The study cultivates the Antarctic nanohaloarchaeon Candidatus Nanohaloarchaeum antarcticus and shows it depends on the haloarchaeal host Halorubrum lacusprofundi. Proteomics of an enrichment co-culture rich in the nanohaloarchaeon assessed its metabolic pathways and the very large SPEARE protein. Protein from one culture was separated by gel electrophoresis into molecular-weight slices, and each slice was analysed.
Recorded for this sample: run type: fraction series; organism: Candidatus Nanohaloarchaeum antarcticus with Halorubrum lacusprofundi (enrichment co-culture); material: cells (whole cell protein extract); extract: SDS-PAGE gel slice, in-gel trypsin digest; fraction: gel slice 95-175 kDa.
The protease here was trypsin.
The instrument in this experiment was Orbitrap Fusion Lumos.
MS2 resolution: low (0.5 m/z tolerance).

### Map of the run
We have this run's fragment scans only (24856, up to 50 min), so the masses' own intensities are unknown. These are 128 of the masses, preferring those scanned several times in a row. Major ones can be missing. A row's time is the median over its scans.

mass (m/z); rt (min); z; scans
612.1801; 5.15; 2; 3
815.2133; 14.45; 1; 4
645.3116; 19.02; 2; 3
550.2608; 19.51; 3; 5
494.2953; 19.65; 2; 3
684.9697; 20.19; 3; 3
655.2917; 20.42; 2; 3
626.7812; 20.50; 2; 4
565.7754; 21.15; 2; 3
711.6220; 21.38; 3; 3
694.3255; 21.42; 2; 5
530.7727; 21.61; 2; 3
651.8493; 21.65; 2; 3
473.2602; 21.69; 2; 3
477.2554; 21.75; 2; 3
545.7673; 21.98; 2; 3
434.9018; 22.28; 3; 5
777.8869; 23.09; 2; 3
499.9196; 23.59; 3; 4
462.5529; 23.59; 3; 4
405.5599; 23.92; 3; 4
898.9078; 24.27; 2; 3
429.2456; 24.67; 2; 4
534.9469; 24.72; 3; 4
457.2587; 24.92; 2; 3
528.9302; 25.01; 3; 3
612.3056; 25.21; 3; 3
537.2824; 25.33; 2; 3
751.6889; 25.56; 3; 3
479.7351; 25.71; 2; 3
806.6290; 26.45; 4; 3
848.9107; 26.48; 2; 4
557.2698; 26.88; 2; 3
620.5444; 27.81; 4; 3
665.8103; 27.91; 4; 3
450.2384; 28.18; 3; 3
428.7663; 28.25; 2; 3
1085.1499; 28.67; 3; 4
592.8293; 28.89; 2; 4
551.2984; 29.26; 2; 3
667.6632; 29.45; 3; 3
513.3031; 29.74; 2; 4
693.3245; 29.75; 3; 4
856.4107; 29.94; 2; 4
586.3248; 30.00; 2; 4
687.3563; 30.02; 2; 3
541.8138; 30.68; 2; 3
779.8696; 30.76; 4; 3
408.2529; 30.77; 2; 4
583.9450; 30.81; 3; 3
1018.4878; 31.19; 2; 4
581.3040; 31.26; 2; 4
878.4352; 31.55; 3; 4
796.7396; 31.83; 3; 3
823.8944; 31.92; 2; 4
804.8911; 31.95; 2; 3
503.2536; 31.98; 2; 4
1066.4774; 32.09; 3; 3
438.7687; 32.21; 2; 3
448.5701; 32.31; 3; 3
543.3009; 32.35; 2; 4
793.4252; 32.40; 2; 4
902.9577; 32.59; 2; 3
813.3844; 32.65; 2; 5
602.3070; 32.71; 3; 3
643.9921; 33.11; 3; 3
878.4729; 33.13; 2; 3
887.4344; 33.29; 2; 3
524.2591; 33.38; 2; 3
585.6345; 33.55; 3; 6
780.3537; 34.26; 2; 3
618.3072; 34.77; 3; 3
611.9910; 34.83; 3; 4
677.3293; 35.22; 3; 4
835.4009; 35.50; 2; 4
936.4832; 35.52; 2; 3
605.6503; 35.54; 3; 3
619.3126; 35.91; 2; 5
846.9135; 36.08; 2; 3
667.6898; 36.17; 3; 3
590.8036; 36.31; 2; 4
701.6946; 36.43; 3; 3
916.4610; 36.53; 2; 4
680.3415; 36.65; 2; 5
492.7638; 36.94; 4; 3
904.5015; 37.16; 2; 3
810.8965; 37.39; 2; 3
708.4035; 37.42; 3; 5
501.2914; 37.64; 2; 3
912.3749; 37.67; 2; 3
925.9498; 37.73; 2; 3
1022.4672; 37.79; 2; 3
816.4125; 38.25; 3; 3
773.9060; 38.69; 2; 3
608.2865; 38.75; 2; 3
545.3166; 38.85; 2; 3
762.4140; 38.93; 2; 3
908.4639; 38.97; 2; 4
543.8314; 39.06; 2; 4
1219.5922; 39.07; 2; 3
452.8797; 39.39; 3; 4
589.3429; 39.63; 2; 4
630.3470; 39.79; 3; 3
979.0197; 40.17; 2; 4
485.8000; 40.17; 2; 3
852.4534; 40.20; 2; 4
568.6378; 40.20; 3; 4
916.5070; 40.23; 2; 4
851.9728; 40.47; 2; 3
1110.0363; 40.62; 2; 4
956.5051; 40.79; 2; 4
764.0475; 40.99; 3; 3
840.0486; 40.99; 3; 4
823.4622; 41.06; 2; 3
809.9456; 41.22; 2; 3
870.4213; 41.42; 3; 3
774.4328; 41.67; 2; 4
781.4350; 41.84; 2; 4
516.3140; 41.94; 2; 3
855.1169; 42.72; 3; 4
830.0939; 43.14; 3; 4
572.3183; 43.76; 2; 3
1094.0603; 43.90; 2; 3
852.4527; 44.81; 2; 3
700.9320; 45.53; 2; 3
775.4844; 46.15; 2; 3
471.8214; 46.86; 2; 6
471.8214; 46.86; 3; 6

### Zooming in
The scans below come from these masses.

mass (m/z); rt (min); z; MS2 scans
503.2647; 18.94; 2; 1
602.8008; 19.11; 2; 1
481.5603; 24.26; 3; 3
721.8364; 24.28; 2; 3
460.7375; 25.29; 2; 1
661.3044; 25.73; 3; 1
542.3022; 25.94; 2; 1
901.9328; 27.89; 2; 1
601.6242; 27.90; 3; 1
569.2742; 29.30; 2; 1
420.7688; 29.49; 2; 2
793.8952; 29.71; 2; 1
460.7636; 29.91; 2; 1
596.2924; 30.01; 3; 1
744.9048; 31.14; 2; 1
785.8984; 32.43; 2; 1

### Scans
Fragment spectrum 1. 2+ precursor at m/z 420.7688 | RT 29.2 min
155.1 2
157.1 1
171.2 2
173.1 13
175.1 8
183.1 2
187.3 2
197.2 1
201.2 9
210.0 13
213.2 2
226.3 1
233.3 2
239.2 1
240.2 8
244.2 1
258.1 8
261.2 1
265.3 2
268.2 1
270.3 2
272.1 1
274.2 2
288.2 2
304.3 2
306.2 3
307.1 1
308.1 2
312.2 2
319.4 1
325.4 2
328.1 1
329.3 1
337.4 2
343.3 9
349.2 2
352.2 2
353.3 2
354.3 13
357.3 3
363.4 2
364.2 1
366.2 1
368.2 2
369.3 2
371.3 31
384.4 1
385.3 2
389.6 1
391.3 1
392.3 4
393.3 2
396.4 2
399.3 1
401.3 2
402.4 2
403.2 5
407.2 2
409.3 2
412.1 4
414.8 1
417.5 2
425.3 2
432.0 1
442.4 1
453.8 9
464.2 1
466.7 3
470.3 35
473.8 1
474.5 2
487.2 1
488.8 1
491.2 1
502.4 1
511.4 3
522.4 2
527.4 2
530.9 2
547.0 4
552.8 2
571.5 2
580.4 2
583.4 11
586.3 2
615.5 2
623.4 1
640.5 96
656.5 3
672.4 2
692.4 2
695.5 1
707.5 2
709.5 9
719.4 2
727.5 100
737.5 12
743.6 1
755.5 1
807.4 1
Peptide call: LSGIVPVR - confident, 99%
Fragment assignments: 173.1: a2; 175.1: y1; 183.1: b2-H2O; 201.2: b2; 240.2: b3-H2O; 258.1: b3; 274.2: y2; 343.3: a4; 354.3: y3-NH3; 371.3: y3 or b4; 470.3: y4; 583.4: y5; 640.5: y6; 709.5: y7-H2O; 727.5: y7

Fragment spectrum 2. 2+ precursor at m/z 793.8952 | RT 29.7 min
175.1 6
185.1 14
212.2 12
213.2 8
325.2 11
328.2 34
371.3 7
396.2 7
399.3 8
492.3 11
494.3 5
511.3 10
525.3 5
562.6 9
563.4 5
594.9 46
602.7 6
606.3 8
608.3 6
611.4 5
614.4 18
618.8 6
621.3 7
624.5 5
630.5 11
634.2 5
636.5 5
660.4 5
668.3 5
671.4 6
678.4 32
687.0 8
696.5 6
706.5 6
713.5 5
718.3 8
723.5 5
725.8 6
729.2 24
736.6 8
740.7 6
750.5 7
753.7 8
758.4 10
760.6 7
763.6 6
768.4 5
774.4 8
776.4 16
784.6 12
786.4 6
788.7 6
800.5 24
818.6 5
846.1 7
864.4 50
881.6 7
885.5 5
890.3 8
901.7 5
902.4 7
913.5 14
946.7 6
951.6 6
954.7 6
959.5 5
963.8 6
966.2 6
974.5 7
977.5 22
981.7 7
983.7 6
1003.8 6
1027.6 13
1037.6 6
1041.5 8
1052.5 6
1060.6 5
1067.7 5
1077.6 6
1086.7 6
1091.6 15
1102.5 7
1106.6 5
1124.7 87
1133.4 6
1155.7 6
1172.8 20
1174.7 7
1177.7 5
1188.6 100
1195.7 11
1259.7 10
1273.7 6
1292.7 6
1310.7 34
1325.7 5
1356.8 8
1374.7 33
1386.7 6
Peptide call: LVDAPNLADGEAVM[Oxidation]R - confident, 99%
Fragment assignments: 175.1: y1; 185.1: a2; 328.2: b3; 371.3: a4; 399.3: b4; 492.3: y4; 594.9: y11 2+; 621.3: y5; 630.5: y12 2+; 660.4: y6-H2O; 678.4: y6; 706.5: b7-NH3; 723.5: b7; 776.4: b8-H2O or y7-NH3; 864.4: y8; 881.6: a9; 959.5: y9-H2O; 977.5: y9; 1077.6: b11-H2O; 1091.6: y10; 1188.6: y11; 1259.7: y12; 1374.7: y13

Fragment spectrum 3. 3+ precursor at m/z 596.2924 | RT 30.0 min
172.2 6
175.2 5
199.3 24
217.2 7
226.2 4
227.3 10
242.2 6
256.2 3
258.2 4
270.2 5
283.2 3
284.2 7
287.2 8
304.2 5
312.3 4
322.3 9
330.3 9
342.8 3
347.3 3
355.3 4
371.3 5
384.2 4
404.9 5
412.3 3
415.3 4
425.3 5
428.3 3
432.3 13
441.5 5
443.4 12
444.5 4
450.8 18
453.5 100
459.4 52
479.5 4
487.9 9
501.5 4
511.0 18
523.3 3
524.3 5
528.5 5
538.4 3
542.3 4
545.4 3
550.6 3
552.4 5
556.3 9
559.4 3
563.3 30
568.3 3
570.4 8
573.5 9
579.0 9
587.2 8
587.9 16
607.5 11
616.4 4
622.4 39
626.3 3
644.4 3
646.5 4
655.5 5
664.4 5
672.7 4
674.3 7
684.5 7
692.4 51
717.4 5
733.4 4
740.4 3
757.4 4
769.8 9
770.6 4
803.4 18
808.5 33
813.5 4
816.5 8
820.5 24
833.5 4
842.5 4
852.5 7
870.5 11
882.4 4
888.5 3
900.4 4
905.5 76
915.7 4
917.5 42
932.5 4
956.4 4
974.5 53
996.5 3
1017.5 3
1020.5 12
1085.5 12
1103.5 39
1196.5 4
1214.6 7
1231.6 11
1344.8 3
Peptide call: LISELQEGPQEMQER - confident, 99%
Fragment assignments: 175.2: y1; 199.3: a2; 227.3: b2; 287.2: y2-NH3; 304.2: y2; 425.3: b4-H2O; 432.3: y3; 443.4: b4; 444.5: b4 M+1; 459.4: y7 2+; 487.9: y8 2+; 538.4: b5-H2O; 552.4: y9 2+; 556.3: b5; 563.3: y4; 607.5: y10-H2O 2+; 616.4: y10 2+; 674.3: y5-H2O; 684.5: b6; 692.4: y5; 803.4: y6-NH3; 813.5: b7; 820.5: y6; 852.5: b8-H2O; 870.5: b8; 917.5: y7; 974.5: y8; 1085.5: y9-H2O; 1103.5: y9; 1231.6: y10; 1344.8: y11

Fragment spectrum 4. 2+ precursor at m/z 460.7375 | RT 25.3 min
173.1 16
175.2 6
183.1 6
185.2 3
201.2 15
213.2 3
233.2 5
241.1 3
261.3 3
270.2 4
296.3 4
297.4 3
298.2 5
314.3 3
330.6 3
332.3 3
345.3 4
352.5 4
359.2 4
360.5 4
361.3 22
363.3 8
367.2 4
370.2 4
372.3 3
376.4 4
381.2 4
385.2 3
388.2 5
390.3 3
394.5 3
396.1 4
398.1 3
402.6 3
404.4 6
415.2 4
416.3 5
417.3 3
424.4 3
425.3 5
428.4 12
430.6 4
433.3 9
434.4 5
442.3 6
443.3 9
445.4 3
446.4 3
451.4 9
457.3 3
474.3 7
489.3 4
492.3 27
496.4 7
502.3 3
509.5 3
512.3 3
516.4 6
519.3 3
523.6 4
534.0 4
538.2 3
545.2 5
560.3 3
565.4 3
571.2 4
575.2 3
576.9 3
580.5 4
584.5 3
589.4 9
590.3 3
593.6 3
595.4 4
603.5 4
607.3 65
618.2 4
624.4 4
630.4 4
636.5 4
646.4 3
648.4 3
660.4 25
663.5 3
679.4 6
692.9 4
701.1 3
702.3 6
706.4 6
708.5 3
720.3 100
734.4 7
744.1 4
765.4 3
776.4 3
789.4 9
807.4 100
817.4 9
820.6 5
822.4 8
Peptide call: LSLDETSR - confident, 99%
Fragment assignments: 173.1: a2; 175.2: y1; 183.1: b2-H2O; 201.2: b2; 296.3: b3-H2O; 314.3: b3; 363.3: y3; 492.3: y4; 607.3: y5; 702.3: y6-H2O; 720.3: y6; 789.4: y7-H2O; 807.4: y7

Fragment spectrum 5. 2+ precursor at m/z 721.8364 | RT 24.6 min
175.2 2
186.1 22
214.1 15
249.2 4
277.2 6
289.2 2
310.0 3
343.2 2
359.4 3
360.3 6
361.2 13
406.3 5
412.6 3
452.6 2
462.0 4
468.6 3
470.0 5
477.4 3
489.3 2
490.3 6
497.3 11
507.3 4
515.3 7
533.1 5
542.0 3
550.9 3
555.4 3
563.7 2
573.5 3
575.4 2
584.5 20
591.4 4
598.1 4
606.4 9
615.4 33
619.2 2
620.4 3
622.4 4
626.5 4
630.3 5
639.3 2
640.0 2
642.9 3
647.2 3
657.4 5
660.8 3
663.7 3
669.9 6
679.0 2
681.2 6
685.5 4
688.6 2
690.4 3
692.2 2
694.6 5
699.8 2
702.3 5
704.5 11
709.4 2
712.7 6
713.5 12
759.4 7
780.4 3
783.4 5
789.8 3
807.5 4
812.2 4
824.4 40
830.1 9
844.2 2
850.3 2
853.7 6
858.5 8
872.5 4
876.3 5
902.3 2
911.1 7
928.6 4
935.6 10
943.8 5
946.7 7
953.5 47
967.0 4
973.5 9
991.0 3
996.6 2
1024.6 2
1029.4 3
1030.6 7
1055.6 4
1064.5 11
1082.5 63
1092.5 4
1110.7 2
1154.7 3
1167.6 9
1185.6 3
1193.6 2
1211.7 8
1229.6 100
Peptide call: NVFEETPEHANR - confident, 99%
Fragment assignments: 175.2: y1; 186.1: a2; 214.1: b2; 289.2: y2; 360.3: y3; 361.2: b3; 490.3: b4; 497.3: y4; 591.4: a5; 606.4: y10-H2O 2+; 615.4: y10 2+; 702.3: b6-H2O; 824.4: y7; 953.5: y8; 1064.5: y9-H2O; 1082.5: y9; 1229.6: y10

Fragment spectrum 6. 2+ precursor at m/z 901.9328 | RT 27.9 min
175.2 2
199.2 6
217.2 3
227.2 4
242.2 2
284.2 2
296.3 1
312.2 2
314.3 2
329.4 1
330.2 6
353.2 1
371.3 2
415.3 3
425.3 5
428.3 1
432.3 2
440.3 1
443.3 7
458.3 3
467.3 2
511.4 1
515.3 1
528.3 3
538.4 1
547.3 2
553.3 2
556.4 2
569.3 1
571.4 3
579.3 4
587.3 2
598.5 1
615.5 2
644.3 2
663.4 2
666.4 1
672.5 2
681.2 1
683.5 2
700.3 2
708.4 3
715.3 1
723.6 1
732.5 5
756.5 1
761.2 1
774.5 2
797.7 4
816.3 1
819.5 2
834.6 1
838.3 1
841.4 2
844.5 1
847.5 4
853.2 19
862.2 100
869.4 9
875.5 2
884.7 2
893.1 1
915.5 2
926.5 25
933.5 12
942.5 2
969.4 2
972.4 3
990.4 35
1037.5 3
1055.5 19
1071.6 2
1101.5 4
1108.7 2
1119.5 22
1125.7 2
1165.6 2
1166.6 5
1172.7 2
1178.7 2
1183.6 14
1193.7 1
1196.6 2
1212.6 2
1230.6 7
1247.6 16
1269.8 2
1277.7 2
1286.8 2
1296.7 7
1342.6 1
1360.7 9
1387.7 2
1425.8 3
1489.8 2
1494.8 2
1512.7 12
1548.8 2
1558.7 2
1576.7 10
Against scan 3, this peptide measures about 16.00 Da heavier. Recurring here: that scan's b2 and b4. Moved by the same mass, divided by the ion's charge: scan 3's y4 to 579.3, y5 to 708.4, y7 to 933.5, y7 2+ to 467.3, y8 to 990.4.
Peptide call: LISELQEGPQEM[Oxidation]QER - confident, 99%
Fragment assignments: 199.2: a2; 227.2: b2; 425.3: b4-H2O; 443.3: b4; 458.3: y7-H2O 2+; 467.3: y7 2+; 528.3: a5; 579.3: y4; 708.4: y5; 933.5: y7; 972.4: y8-H2O; 990.4: y8; 1101.5: y9-H2O; 1119.5: y9; 1196.6: a11; 1230.6: y10-NH3; 1247.6: y10; 1360.7: y11; 1489.8: y12; 1576.7: y13

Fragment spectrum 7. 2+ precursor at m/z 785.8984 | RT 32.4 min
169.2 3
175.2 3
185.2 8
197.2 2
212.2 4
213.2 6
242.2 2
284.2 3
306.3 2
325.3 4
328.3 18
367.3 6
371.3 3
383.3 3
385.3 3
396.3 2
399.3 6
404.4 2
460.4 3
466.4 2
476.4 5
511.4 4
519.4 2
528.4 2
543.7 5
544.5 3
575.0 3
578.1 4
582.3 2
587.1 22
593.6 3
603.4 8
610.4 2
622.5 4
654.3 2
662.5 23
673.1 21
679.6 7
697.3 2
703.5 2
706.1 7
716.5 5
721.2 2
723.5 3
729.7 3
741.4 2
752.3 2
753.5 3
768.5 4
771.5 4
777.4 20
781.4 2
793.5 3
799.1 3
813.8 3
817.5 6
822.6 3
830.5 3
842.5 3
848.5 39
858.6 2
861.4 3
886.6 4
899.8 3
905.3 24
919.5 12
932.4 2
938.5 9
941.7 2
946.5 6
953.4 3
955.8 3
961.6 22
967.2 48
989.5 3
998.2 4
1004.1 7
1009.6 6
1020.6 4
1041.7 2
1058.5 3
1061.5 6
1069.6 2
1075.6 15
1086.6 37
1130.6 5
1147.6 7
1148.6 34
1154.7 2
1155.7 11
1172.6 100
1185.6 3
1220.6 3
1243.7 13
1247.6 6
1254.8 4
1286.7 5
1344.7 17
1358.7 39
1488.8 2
Against scan 2, this peptide measures about 15.99 Da lighter. Recurring here: scan 2's b3, b4, b7 and y1. Moved by the same mass: scan 2's y4 to 476.4, y6 to 662.5, y8 to 848.5, y9 to 961.6, y10 to 1075.6.
Peptide call: LVDAPNLADGEAVMR - confident, 99%
Fragment assignments: 175.2: y1; 185.2: a2; 213.2: b2; 306.3: y2; 328.3: b3; 371.3: a4; 399.3: b4; 476.4: y4; 587.1: y11 2+; 610.4: b6; 662.5: y6; 723.5: b7; 777.4: y7; 830.5: y8-H2O; 848.5: y8; 938.5: a10; 961.6: y9; 1058.5: y10-NH3; 1075.6: y10; 1148.6: b12-H2O; 1154.7: y11-H2O; 1155.7: y11-NH3; 1172.6: y11; 1243.7: y12; 1247.6: b13-H2O; 1358.7: y13

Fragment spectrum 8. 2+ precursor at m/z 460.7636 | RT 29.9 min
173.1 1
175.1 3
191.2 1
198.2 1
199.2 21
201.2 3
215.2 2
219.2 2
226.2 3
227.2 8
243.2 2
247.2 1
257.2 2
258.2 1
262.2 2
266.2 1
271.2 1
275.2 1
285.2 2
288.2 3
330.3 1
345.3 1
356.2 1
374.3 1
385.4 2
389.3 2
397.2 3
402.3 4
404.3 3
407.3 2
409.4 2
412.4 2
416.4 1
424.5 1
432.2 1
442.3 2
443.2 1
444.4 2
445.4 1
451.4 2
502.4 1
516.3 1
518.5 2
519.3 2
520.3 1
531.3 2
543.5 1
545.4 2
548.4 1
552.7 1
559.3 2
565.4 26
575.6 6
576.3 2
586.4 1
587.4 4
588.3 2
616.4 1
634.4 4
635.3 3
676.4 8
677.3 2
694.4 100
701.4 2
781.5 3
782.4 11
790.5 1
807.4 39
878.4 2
Peptide call: LLEYNLR - confident, 99%
Fragment assignments: 175.1: y1; 199.2: a2; 227.2: b2; 288.2: y2; 402.3: y3; 404.3: y6 2+; 519.3: b4; 565.4: y4; 676.4: y5-H2O; 677.3: y5-H2O M+1; 694.4: y5; 807.4: y6

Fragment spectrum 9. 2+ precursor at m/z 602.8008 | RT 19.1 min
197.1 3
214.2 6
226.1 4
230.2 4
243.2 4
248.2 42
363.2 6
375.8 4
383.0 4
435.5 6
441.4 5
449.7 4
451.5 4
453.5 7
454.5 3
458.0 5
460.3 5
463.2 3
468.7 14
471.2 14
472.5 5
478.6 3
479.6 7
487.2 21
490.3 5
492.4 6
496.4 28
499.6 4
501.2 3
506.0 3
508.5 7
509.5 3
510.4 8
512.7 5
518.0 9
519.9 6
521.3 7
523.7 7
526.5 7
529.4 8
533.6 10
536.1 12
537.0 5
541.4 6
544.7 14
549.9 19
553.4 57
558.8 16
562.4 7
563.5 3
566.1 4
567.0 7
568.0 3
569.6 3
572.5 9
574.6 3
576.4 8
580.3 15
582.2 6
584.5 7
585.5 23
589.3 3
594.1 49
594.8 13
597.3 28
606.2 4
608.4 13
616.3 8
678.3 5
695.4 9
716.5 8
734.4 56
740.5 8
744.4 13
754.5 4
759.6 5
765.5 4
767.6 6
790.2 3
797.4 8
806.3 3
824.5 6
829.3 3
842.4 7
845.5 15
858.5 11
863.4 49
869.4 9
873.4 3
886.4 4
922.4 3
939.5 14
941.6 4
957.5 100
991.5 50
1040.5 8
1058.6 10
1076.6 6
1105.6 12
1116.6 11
Peptide call: VNKEHSFDTK - confident, 99%
Fragment assignments: 197.1: b2-NH3; 214.2: b2; 230.2: y2-H2O; 248.2: y2; 363.2: y3; 471.2: b4; 492.4: y4-H2O; 496.4: y8 2+; 510.4: y4; 553.4: y9 2+; 580.3: y5-NH3 or a5; 594.1: prec-H2O 2+; 597.3: y5; 608.4: b5; 678.3: b6-NH3; 695.4: b6; 734.4: y6; 824.5: b7-H2O; 842.4: b7; 845.5: y7-H2O; 863.4: y7; 939.5: b8-H2O; 957.5: b8; 991.5: y8; 1040.5: b9-H2O; 1058.6: b9; 1105.6: y9

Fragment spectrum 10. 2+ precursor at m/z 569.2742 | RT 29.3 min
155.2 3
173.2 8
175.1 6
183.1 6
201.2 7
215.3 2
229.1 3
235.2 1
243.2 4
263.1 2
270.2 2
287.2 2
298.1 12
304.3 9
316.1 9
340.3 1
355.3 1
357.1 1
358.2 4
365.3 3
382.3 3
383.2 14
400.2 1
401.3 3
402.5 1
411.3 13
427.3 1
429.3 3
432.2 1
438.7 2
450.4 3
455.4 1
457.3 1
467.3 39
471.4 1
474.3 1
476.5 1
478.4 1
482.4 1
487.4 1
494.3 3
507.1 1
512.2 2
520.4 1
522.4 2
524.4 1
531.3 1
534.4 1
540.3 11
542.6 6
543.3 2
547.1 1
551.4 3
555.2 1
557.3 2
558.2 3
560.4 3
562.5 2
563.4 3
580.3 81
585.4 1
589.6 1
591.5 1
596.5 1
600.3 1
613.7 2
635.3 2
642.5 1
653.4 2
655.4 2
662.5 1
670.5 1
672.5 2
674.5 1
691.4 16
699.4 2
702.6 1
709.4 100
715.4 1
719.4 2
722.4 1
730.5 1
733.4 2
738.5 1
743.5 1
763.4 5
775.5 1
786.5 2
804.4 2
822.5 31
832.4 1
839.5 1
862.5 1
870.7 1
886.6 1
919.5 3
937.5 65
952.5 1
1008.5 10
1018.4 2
Peptide call: EADLELYER - confident, 99%
Fragment assignments: 173.2: a2; 175.1: y1; 183.1: b2-H2O; 201.2: b2; 298.1: b3-H2O; 304.3: y2; 316.1: b3; 401.3: a4; 411.3: b4-H2O; 429.3: b4; 450.4: y3-NH3; 467.3: y3; 540.3: b5-H2O; 558.2: b5; 560.4: prec-H2O 2+; 563.4: y4-NH3; 580.3: y4; 653.4: b6-H2O; 691.4: y5-H2O; 709.4: y5; 822.5: y6; 919.5: y7-H2O; 937.5: y7; 1008.5: y8

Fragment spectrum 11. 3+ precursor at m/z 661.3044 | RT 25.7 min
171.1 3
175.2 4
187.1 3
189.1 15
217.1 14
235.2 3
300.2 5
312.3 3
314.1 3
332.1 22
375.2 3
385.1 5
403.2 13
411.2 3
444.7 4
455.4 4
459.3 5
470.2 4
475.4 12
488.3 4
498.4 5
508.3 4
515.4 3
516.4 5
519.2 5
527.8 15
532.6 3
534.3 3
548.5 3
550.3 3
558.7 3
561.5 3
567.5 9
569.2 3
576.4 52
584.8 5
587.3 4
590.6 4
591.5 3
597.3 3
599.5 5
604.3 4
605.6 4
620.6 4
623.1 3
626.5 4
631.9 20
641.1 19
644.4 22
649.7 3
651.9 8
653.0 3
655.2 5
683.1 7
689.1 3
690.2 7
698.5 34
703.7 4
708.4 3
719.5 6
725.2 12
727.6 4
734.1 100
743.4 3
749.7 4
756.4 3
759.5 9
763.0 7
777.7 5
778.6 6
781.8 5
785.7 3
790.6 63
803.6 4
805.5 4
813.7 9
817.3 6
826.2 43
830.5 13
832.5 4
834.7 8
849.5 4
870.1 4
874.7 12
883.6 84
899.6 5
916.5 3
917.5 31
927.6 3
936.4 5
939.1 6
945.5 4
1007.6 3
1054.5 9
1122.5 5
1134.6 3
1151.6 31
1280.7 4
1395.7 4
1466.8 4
Peptide call: SEDALADEPHSADGKFHR - confident, 99%
Fragment assignments: 175.2: y1; 189.1: a2; 217.1: b2; 312.3: y2; 314.1: b3-H2O; 332.1: b3; 403.2: b4; 459.3: y3; 516.4: b5; 527.8: y9 2+; 567.5: y10-H2O 2+; 576.4: y10 2+; 631.9: y11-H2O 2+; 641.1: y11 2+; 644.4: y5; 698.5: y12 2+ or b14 2+; 725.2: y13-H2O 2+ or y13-NH3 2+; 734.1: y13 2+; 759.5: y6; 790.6: y14 2+; 826.2: y15 2+; 830.5: y7; 874.7: y16-H2O 2+; 883.6: y16 2+; 917.5: y8; 1054.5: y9; 1151.6: y10; 1280.7: y11; 1466.8: y13

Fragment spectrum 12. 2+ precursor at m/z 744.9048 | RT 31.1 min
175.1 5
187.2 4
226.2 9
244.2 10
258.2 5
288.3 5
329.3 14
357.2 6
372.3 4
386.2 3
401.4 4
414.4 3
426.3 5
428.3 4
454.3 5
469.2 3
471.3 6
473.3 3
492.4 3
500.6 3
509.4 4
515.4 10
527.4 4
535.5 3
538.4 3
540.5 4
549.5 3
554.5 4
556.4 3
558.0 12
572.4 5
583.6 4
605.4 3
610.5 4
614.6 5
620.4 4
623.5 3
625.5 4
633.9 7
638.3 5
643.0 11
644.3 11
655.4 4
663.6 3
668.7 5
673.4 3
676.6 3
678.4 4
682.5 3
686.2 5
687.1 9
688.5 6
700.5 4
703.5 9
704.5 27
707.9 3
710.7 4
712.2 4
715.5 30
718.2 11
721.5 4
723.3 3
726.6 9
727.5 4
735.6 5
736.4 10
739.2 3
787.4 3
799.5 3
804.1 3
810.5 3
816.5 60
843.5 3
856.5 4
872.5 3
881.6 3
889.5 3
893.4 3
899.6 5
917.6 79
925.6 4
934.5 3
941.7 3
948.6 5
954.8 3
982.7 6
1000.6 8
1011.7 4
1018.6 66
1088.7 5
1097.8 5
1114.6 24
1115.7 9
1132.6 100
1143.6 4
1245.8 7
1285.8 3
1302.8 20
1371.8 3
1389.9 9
Peptide call: VSGLNTTTAENIIR - confident, 99%
Fragment assignments: 175.1: y1; 187.2: b2; 226.2: b3-H2O; 244.2: b3; 288.3: y2; 329.3: a4; 357.2: b4; 401.4: y3; 454.3: b5-NH3; 471.3: b5; 515.4: y4; 558.0: y10-H2O 2+; 572.4: b6; 643.0: y12-H2O 2+; 644.3: y5; 655.4: b7-H2O; 673.4: b7; 715.5: y6; 799.5: y7-NH3; 816.5: y7; 899.6: y8-H2O; 917.6: y8; 1000.6: y9-H2O; 1018.6: y9; 1088.7: b11; 1114.6: y10-H2O; 1132.6: y10; 1245.8: y11; 1302.8: y12; 1371.8: y13-H2O; 1389.9: y13

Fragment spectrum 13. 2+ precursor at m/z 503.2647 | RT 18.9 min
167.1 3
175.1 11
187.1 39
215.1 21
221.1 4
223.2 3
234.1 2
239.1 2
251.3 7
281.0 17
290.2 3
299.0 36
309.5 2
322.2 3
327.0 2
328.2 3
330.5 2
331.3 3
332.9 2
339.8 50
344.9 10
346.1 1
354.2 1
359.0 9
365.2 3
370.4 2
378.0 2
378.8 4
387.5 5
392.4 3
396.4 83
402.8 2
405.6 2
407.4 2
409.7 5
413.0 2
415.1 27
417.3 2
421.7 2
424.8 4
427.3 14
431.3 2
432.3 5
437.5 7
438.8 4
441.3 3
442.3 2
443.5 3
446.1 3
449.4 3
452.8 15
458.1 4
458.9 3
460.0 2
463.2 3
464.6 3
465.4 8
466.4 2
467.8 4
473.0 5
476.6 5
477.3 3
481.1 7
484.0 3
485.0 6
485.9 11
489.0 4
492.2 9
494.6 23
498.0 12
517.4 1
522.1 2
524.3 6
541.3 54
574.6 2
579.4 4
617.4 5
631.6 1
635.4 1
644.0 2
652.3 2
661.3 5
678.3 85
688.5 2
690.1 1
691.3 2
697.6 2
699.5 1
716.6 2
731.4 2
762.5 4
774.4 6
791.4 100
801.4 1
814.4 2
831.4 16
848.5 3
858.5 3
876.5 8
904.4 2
Peptide call: TILHNHDR - confident, 99%
Fragment assignments: 175.1: y1; 187.1: a2; 215.1: b2; 290.2: y2; 328.2: b3; 339.8: y5 2+; 359.0: b6 2+; 396.4: y6 2+; 427.3: y3; 452.8: y7 2+; 465.4: b4; 466.4: b4 M+1; 494.6: prec-H2O 2+; 524.3: y4-NH3; 541.3: y4; 579.4: b5; 661.3: y5-NH3; 678.3: y5; 774.4: y6-NH3; 791.4: y6; 831.4: b7; 904.4: y7

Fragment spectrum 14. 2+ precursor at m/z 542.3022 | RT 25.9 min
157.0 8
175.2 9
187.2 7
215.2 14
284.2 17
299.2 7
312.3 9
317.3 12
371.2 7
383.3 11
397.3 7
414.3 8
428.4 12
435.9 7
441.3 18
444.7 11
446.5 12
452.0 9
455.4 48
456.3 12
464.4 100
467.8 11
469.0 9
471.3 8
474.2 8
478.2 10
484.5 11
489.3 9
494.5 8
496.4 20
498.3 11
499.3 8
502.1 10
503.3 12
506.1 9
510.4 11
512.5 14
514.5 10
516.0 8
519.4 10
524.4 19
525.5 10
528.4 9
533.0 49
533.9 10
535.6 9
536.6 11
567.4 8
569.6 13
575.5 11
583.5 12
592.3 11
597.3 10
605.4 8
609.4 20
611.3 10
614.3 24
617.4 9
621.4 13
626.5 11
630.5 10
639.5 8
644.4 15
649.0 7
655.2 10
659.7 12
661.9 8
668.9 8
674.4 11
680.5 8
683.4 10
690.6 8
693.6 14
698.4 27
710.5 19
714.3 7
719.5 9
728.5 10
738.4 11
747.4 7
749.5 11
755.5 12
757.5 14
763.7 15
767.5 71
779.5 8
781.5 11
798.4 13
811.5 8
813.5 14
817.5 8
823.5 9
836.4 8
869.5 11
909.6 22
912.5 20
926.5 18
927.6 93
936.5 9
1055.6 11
Peptide call: GVC[Carbamidomethyl]GTILVHK - confident, 99%
Fragment assignments: 157.0: b2; 284.2: y2; 299.2: b3-H2O; 317.3: b3; 383.3: y3; 455.4: y8-H2O 2+; 464.4: y8 2+; 496.4: y4; 533.0: prec-H2O 2+; 609.4: y5; 710.5: y6; 749.5: y7-H2O; 767.5: y7; 909.6: y8-H2O or a9; 927.6: y8

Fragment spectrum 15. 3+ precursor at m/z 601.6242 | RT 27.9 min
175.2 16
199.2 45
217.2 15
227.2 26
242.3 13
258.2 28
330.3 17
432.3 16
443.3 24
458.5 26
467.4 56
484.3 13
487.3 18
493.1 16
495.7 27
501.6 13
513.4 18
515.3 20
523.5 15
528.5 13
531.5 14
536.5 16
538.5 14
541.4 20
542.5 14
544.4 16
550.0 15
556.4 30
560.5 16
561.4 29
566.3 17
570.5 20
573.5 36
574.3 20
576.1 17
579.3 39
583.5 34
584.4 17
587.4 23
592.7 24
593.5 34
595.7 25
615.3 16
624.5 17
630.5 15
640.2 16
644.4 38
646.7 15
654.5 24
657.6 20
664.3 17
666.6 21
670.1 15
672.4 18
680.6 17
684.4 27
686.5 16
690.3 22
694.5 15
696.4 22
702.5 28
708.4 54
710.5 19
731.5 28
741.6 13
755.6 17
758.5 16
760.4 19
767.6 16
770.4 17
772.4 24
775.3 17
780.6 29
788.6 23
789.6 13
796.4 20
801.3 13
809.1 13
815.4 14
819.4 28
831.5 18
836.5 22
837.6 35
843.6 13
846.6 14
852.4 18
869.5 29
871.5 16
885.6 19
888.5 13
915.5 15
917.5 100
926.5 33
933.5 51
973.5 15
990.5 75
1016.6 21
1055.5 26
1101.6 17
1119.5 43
Same neutral mass as scan 6, in a different charge state and at about the same time. Recurring here: scan 6's b2, b4, y4, y5, y7, y7 2+, y8 and y9.
Peptide call: LISELQEGPQEM[Oxidation]QER - confident, 99%
Fragment assignments: 175.2: y1; 199.2: a2; 227.2: b2; 432.3: y3; 443.3: b4; 467.4: y7 2+; 484.3: b9 2+; 556.4: b5; 560.5: y9 2+; 579.3: y4; 624.5: y10 2+; 684.4: b6; 686.5: b12 2+; 708.4: y5; 819.4: y6-NH3; 836.5: y6; 933.5: y7; 990.5: y8; 1119.5: y9

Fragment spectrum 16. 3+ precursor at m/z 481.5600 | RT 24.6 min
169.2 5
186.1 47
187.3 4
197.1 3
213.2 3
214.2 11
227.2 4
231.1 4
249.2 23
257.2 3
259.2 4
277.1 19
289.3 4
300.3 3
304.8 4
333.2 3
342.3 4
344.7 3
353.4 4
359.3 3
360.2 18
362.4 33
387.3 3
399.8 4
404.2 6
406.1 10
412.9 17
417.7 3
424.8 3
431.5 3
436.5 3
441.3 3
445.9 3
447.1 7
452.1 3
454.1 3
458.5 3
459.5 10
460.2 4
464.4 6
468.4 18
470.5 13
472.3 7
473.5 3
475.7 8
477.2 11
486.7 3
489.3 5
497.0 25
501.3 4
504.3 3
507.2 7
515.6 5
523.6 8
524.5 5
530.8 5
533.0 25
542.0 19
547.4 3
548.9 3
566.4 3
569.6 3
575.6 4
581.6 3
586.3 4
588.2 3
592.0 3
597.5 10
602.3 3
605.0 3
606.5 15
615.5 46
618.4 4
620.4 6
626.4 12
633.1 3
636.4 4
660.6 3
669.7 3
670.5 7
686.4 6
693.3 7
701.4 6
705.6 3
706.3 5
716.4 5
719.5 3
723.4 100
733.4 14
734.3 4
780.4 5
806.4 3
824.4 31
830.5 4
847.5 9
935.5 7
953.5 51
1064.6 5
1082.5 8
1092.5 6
Same neutral mass as scan 5, at another charge and at about the same time. Shared peaks include that scan's b2, y2, y3, y7, y8, y9 and y10 2+.
Peptide call: NVFEETPEHANR - confident, 99%
Fragment assignments: 186.1: a2; 197.1: b2-NH3; 214.2: b2; 249.2: y4 2+; 289.3: y2; 333.2: a3; 360.2: y3; 362.4: y6 2+; 412.9: y7 2+; 468.4: y8-H2O 2+; 475.7: prec-H2O 3+; 477.2: y8 2+; 542.0: y9 2+; 602.3: b5-NH3; 606.5: y10-H2O 2+; 615.5: y10 2+; 626.4: y5; 723.4: y6; 824.4: y7; 953.5: y8; 1082.5: y9

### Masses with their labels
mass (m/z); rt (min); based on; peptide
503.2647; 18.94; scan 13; TILHNHDR
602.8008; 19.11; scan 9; VNKEHSFDTK
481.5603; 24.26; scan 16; NVFEETPEHANR
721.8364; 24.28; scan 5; NVFEETPEHANR
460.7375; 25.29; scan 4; LSLDETSR
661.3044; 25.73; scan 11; SEDALADEPHSADGKFHR
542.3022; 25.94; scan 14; GVC[Carbamidomethyl]GTILVHK
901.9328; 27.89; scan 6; LISELQEGPQEM[Oxidation]QER
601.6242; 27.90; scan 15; LISELQEGPQEM[Oxidation]QER
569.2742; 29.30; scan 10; EADLELYER
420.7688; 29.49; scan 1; LSGIVPVR
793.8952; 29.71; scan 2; LVDAPNLADGEAVM[Oxidation]R
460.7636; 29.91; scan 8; LLEYNLR
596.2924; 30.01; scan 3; LISELQEGPQEMQER
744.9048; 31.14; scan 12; VSGLNTTTAENIIR
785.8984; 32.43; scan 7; LVDAPNLADGEAVMR